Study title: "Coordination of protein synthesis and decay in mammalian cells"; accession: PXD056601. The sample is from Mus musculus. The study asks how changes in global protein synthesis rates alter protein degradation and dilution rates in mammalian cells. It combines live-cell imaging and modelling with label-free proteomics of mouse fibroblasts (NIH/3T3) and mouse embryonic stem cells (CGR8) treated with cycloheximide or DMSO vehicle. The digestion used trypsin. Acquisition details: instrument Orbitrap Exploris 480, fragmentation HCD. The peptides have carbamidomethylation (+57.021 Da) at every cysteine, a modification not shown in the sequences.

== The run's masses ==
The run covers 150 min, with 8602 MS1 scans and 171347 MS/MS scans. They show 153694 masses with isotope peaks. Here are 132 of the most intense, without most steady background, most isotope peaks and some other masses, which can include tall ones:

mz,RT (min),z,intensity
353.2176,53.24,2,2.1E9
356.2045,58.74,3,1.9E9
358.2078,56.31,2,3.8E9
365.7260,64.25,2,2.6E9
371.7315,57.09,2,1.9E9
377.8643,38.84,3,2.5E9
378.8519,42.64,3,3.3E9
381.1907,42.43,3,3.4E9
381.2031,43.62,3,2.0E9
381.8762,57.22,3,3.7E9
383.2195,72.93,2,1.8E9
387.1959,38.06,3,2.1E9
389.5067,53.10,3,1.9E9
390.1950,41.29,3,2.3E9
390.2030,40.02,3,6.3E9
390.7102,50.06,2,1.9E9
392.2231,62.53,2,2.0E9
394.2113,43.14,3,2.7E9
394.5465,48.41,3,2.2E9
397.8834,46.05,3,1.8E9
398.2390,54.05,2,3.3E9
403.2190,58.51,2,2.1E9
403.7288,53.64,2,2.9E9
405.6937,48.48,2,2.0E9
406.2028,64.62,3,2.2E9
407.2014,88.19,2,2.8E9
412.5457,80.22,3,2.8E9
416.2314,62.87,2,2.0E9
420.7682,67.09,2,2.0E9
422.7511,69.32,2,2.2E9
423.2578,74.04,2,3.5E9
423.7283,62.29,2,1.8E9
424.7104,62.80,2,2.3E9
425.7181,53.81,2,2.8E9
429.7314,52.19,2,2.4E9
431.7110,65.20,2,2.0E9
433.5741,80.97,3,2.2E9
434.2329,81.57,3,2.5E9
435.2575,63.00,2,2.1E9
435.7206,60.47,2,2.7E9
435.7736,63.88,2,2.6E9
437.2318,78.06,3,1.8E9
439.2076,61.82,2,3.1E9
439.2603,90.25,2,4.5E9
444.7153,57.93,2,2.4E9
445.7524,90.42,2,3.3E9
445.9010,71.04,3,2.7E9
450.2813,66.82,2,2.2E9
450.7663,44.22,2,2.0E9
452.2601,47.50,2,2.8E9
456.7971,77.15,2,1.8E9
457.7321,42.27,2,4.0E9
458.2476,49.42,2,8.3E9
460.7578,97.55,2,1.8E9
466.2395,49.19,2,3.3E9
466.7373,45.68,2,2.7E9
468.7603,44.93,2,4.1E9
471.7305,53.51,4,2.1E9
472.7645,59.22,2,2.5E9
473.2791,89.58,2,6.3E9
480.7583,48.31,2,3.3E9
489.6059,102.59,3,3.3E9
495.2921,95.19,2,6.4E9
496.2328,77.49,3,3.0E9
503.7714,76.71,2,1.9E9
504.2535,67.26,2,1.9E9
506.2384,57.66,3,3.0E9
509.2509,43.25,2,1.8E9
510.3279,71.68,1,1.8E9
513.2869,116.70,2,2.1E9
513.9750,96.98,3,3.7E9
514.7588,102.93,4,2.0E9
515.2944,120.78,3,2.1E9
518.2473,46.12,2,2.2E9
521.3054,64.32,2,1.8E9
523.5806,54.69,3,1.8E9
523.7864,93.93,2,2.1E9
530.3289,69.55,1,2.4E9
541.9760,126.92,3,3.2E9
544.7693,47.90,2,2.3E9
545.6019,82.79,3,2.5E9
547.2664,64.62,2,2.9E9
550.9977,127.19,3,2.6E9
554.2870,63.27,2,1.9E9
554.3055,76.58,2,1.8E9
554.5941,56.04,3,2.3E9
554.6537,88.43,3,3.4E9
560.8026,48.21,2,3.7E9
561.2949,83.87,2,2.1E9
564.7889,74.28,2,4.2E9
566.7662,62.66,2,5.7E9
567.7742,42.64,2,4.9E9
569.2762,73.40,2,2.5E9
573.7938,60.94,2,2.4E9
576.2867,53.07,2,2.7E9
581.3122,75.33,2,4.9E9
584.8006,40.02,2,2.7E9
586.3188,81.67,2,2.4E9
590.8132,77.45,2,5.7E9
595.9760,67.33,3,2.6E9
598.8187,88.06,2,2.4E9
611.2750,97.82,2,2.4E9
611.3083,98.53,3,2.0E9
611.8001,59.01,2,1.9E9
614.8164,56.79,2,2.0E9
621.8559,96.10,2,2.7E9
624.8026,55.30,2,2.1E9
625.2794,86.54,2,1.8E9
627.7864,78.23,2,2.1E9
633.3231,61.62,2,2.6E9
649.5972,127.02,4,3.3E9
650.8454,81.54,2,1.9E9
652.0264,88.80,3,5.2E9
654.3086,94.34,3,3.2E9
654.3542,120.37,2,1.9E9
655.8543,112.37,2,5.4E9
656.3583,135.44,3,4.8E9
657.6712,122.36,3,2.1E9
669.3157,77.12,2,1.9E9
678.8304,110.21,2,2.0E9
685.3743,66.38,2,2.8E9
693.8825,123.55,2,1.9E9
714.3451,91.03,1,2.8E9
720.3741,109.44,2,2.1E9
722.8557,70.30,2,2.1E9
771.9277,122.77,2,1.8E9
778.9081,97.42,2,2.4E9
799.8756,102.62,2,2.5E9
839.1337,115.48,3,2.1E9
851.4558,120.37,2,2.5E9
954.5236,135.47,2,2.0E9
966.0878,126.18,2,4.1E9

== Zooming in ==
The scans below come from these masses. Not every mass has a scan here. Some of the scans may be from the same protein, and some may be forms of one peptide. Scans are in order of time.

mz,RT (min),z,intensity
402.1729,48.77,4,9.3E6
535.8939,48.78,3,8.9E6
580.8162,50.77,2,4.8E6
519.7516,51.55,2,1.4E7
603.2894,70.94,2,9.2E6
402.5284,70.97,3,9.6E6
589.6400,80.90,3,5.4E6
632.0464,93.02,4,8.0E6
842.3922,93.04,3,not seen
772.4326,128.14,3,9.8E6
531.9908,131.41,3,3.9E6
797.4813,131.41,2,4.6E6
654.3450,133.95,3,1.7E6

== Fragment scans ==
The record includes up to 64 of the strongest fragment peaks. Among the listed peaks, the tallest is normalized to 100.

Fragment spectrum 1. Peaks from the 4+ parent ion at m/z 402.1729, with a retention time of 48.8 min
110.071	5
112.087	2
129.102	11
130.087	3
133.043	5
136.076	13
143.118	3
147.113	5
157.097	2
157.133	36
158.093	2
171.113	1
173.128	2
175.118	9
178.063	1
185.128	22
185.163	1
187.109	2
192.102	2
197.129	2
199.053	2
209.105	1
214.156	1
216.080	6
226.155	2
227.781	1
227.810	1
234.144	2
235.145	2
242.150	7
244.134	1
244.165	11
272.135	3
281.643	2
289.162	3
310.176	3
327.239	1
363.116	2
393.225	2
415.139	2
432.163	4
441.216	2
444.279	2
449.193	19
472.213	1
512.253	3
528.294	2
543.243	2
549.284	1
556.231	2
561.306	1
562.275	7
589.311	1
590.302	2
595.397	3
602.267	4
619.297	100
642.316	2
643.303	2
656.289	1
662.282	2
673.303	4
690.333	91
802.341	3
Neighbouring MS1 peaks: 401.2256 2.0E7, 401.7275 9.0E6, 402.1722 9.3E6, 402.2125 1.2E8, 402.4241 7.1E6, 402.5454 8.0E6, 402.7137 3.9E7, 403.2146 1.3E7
Likeliest peptide: VYTMDGHCVACHR 90%
Assigned peaks:
110.071	Imm-H
112.087	Imm-R-NH3
133.043	Imm-C(cam)
136.076	Imm-Y
158.093	y1-NH3
175.118	y1
235.145	a2
472.213	y3
543.243	y4
556.231	y9++
642.316	y5
802.341	y6
Probably co-isolated: IAGLCNR, 2+, precursor 402.21. Ions: b2 185.128, b3 242.150, y2 289.162, y3 449.193, y4 562.275, y5 619.297, y6 690.333

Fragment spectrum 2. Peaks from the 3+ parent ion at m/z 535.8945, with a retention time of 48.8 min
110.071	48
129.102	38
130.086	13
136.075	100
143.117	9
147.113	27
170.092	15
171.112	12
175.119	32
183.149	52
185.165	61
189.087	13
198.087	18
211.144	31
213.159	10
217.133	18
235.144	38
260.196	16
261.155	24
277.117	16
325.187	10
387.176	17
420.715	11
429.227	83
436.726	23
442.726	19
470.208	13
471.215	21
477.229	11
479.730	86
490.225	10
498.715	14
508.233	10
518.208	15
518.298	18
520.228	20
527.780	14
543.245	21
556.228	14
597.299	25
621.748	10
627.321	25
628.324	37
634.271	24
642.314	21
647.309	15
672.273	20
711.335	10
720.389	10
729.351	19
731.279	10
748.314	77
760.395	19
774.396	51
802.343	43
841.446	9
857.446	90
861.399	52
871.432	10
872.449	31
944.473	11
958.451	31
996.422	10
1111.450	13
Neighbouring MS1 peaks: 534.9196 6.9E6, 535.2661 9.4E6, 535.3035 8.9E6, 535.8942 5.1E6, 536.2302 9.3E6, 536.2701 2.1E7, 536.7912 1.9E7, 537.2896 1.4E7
The same neutral mass as scan 1, at another charge and at about the same time. The peaks in common include scan 1's y1, y4, y5, y6 and y9++.
Likeliest peptide: VYTMDGHCVACHR 99%
Assigned peaks:
110.071	Imm-H
136.075	Imm-Y
175.119	y1
235.144	a2
470.208	y7++
498.715	y8++
543.245	y4
556.228	y9++
621.748	y10++
642.314	y5
672.273	y11++
802.343	y6
996.422	y8
1111.450	y9
Probably co-isolated: IPLNNGAGCR, 2+, precursor 536.27. Ions: b2 211.144, y5 520.228, y6 634.271, y7 748.314, y8 861.399, y9 958.451

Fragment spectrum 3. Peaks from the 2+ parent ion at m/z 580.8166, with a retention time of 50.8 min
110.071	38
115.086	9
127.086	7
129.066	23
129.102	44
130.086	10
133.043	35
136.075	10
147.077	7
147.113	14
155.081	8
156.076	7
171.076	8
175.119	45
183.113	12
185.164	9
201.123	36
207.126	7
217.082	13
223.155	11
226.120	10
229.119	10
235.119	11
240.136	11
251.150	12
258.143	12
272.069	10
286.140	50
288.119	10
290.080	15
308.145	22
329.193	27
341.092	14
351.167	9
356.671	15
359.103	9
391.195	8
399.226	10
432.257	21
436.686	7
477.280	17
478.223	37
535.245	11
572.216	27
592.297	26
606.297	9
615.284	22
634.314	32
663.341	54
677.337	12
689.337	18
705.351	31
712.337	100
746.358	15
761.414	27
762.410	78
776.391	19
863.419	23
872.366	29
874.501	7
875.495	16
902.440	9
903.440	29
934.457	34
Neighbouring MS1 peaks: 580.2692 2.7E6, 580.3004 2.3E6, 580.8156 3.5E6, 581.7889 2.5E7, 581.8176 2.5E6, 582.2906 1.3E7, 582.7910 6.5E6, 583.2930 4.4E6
Likeliest peptide: GDLIVADSSRK 99%
Assigned peaks:
129.102	y1-H2O
130.086	y1-NH3
147.113	y1
258.143	a3
286.140	b3
399.226	b4
477.280	y4
663.341	y6
762.410	y7
875.495	y8

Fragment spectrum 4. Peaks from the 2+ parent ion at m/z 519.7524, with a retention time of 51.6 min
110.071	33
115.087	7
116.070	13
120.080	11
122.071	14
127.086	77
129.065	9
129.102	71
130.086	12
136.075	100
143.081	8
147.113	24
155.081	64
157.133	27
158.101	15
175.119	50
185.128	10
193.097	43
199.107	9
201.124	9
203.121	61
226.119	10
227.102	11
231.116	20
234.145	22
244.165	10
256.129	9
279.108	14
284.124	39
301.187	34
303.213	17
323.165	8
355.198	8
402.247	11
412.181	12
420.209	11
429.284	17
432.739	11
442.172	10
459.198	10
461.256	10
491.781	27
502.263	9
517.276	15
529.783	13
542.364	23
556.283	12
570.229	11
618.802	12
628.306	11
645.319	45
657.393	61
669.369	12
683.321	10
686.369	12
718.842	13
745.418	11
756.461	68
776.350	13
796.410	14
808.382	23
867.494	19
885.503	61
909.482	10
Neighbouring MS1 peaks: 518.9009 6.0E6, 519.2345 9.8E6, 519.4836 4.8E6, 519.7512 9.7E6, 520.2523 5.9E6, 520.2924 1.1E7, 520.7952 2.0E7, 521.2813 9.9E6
Likeliest peptide: MVYPQADSK 90%
Assigned peaks:
129.102	y1-H2O
130.086	y1-NH3
136.075	Imm-Y
147.113	y1
203.121	a2
231.116	b2
234.145	y2
323.165	y6++
412.181	internal-PQAD
420.209	y4
645.319	y6
808.382	y7
Probably co-isolated: GPEVDIKGPK, 2+, precursor 520.29. Ions: b2 155.081, y2 244.165, b3 284.124, y3 301.187, y4 429.284, y5 542.364, y6 657.393, y7 756.461, y8 885.503

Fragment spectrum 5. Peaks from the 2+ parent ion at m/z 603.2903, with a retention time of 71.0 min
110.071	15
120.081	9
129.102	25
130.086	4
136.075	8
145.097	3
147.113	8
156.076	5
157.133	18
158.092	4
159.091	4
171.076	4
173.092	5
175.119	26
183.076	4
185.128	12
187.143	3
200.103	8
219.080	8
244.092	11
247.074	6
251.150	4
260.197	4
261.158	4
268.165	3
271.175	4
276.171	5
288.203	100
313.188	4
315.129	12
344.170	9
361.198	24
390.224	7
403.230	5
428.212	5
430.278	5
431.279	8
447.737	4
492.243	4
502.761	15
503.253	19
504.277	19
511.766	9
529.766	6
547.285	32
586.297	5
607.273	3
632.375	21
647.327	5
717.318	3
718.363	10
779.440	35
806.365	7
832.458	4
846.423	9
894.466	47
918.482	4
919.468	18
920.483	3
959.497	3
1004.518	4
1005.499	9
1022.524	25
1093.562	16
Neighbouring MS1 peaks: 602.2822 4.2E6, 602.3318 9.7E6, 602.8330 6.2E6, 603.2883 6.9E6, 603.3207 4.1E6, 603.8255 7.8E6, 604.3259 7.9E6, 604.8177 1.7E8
Likeliest peptide: DMLQAATHYR 90%
Assigned peaks:
110.071	Imm-H
136.075	Imm-Y
158.092	y1-NH3
175.119	y1
219.080	a2
247.074	b2
647.327	y5
718.363	y6
846.423	y7
959.497	y8

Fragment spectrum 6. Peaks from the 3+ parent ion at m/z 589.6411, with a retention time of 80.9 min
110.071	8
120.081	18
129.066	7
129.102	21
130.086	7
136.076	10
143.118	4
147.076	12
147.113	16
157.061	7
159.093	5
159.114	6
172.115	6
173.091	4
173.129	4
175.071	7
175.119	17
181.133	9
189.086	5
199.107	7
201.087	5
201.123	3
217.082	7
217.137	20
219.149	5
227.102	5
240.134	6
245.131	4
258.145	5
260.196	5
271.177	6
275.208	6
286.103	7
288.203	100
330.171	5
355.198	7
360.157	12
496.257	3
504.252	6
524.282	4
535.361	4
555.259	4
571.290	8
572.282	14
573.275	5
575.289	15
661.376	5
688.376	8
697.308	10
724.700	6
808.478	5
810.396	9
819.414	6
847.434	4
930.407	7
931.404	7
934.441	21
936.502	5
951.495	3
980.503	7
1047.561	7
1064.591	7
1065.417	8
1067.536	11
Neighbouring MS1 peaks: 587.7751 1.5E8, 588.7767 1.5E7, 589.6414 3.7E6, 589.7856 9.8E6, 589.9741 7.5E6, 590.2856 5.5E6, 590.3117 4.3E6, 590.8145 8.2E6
Likeliest peptide: SSEAASGIQQCLFLKK 90%
Assigned peaks:
120.081	Imm-F
129.102	y1-H2O
130.086	y1-NH3
147.076	a2
147.113	y1
157.061	b2-H2O
175.071	b2
240.134	internal-SGI-H2O
258.145	internal-SGI
275.208	y2
286.103	b3-H2O
524.282	y8-NH3++
535.361	y4
688.376	y12-NH3++
808.478	y6
1047.561	y8-NH3
1064.591	y8
Probably co-isolated: MIDMLAANSGR, 2+, precursor 589.78. Ions: y1 175.119, b2 245.131, b3 360.157, y5 504.252, y6 575.289, y8 819.414, y9 934.441

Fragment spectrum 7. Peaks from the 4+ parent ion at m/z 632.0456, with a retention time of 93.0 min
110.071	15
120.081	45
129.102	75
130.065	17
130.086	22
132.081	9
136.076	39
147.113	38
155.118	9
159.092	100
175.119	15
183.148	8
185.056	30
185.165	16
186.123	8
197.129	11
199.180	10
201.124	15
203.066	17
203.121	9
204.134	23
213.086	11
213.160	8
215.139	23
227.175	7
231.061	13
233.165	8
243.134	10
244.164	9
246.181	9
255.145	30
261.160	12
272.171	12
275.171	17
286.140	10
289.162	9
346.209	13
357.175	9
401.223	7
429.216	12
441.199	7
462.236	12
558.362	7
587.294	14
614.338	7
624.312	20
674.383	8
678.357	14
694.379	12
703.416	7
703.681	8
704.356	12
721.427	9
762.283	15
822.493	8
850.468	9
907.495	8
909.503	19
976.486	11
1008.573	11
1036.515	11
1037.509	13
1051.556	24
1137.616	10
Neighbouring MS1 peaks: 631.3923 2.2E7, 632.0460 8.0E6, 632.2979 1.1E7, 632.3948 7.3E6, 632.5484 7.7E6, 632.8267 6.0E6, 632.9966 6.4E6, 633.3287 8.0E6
Likeliest peptide: DDWSGSDGKDDPIEVSKDSVFVK 90%
Assigned peaks:
120.081	Imm-F
129.102	y1-H2O
130.086	y1-NH3
147.113	y1
159.092	Imm-W
197.129	y3++
203.066	a2
231.061	b2
246.181	y2
441.199	internal-DDPI
674.383	y12++
694.379	y6
703.681	y20+++
909.503	y8
1008.573	y9
1137.616	y10
Probably co-isolated: RAPFDLFENR, 2+, precursor 632.82. Ions: y1 175.119, y2 289.162, b5 587.294, y5 678.357, b8 976.486, y8 1037.509

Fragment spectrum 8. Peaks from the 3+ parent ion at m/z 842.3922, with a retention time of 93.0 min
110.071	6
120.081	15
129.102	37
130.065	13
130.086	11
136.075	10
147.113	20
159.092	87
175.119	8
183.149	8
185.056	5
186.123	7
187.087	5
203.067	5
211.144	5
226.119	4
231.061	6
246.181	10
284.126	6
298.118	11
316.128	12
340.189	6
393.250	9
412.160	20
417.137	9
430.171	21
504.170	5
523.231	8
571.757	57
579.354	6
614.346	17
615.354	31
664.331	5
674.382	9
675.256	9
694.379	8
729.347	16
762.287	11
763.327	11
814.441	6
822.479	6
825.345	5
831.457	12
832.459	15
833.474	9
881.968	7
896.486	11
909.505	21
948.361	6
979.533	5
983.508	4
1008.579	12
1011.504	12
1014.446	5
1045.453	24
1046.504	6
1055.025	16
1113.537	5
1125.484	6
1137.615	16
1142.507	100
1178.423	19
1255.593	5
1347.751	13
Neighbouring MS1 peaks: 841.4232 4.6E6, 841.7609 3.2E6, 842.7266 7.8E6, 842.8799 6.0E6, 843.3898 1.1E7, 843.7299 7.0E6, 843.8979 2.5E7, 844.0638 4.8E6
Same neutral mass as scan 7, in a different charge state and at about the same time. Shared peaks include scan 7's b2, y1, y2, y6, y8, y9, y10 and y12++.
Likeliest peptide: DDWSGSDGKDDPIEVSKDSVFVK 99%
Assigned peaks:
120.081	Imm-F
129.102	y1-H2O
130.086	y1-NH3
147.113	y1
159.092	Imm-W
203.067	a2
231.061	b2
246.181	y2
340.189	internal-PIE
393.250	y3
417.137	b3
504.170	b4
579.354	y5
674.382	y12++
694.379	y6
822.479	y7
881.968	y16++
909.505	y8
948.361	b9
1008.579	y9
1011.504	y19++
1046.504	y20-NH3++
1055.025	y20++
1137.615	y10
1178.423	b11
1347.751	y12

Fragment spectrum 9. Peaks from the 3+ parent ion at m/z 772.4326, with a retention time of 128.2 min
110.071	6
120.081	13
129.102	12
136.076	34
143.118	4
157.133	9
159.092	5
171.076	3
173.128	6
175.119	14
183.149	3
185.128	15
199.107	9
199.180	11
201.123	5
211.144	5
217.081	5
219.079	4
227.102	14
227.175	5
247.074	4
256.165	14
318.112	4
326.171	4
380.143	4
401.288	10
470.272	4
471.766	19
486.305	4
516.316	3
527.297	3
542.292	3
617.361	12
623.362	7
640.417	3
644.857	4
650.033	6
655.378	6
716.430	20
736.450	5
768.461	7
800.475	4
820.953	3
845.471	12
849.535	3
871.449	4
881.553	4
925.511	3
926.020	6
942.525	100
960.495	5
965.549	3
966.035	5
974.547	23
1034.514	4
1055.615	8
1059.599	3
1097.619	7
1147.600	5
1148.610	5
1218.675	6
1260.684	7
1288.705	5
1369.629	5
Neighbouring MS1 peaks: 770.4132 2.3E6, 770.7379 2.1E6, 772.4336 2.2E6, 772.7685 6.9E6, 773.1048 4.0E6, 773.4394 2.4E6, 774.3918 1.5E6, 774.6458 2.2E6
Likeliest peptide: LIKDGIQLSEYLPEVTDLLR 98%
Assigned peaks:
136.076	Imm-Y
175.119	y1
183.149	internal-LP-CO
199.107	internal-PE-CO
199.180	a2
211.144	internal-LP
217.081	internal-SE
227.102	internal-PE
227.175	b2
326.171	internal-PEV
380.143	internal-SEY
401.288	y3
471.766	y8++
516.316	y4
617.361	y5
716.430	y6
768.461	b7
845.471	y7
881.553	b8
942.525	y8
1055.615	y9
1097.619	b10
1218.675	y10
1260.684	b11
Probably co-isolated: TVFRPPFDMYDVLIHLTPR, 3+, precursor 773.07. Ions: b2 201.123, y4 486.305, y5 623.362, y6 736.450, y7 849.535, b8 960.495, b11 1369.629

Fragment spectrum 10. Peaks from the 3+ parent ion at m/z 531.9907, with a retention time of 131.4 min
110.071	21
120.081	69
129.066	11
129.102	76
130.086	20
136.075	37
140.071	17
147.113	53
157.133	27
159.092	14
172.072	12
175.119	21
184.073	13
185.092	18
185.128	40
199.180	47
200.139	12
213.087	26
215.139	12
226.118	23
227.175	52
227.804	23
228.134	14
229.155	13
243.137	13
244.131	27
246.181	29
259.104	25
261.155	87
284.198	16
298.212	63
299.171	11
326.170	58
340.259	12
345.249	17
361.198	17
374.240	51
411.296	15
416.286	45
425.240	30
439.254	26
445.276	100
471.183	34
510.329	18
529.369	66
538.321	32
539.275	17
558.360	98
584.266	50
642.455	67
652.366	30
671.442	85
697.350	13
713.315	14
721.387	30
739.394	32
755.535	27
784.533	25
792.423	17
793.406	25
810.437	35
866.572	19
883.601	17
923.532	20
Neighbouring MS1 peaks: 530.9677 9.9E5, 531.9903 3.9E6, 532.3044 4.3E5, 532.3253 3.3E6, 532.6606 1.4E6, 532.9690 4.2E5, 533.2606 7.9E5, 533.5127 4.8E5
Likeliest peptide: LPDLVNSAILLALNK 99%
Assigned peaks:
129.102	y1-H2O
130.086	y1-NH3
147.113	y1
157.133	internal-AI-CO
185.092	internal-PD-CO
185.128	internal-AI
199.180	internal-IL-CO
200.139	internal-LN-CO
213.087	internal-PD
227.175	internal-IL
228.134	internal-LN
244.131	y2-NH3
261.155	y2
298.212	internal-AIL
299.171	internal-ALN
326.170	b3
340.259	internal-ILL
374.240	y3
411.296	internal-AILL
425.240	internal-PDLV
439.254	b4
445.276	y4
510.329	a5
538.321	b5
558.360	y5
652.366	b6
671.442	y6
721.387	b7-H2O
739.394	b7
784.533	y7
792.423	b8-H2O
793.406	b8-NH3
810.437	b8

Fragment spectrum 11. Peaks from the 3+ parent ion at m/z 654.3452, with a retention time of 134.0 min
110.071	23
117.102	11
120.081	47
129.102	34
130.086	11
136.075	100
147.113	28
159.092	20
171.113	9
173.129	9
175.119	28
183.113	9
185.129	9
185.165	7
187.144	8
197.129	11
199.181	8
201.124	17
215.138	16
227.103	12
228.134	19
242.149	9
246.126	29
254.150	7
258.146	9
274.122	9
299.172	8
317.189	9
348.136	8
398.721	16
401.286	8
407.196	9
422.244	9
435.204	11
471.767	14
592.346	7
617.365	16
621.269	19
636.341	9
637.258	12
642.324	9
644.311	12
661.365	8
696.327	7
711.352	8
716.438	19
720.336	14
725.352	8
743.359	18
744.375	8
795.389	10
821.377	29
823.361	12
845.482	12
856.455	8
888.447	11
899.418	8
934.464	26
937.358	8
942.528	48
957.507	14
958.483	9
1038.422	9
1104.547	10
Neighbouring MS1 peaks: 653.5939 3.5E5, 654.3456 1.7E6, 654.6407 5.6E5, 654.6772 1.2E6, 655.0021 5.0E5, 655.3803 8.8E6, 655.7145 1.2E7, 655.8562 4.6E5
Compared with scan 9, the neutral mass is about 354.26 Da lighter. The peaks in common include that scan's y1, y3, y5, y6, y7, y8 and y8++. Shifted by that mass: scan 9's b10 to 743.359 (b7 here).
Likeliest peptide: DGIQLSEYLPEVTDLLR 90%
Assigned peaks:
136.075	Imm-Y
175.119	y1
258.146	a3
299.172	internal-GIQ
401.286	y3
471.767	y8++
617.365	y5
716.438	y6
725.352	b7-H2O
743.359	b7
845.482	y7
942.528	y8
Probably co-isolated: QMAEIAVNAVLTVADMER, 3+, precursor 654.33. Ions: y3 435.204, y5 621.269, b6 644.311, y6 720.336, y8 934.464

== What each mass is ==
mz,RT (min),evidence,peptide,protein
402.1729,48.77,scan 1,VYTMDGHCVACHR,Trim32
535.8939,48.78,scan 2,VYTMDGHCVACHR,Trim32
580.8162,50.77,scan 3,GDLIVADSSRK,Trim32
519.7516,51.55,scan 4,MVYPQADSK,Nup133
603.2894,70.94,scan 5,DMLQAATHYR,Nup133
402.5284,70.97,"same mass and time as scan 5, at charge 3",DMLQAATHYR,Nup133
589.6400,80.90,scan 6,SSEAASGIQQCLFLKK,Trim32
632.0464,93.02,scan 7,DDWSGSDGKDDPIEVSKDSVFVK,Nup133
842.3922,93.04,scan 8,DDWSGSDGKDDPIEVSKDSVFVK,Nup133
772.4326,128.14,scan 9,LIKDGIQLSEYLPEVTDLLR,Nup133
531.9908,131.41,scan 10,LPDLVNSAILLALNK,Nup133
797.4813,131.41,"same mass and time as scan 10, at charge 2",LPDLVNSAILLALNK,Nup133
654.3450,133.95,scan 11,DGIQLSEYLPEVTDLLR,Nup133

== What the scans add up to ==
- Scans 1, 2, 3 and 6: 3 peptides of E3 ubiquitin-protein ligase TRIM32 (Trim32, Q8CH72). These scans cover residues 347-362, 456-468 and 589-599 of its 655 residues.
- Scans 4, 5, 7, 8, 9, 10 and 11: 6 peptides of Nuclear pore complex protein Nup133 (Nup133, Q8R0G9). These scans cover residues 659-673, 733-742, 787-795, 1080-1102 and 1107-1126 of its 1155 residues.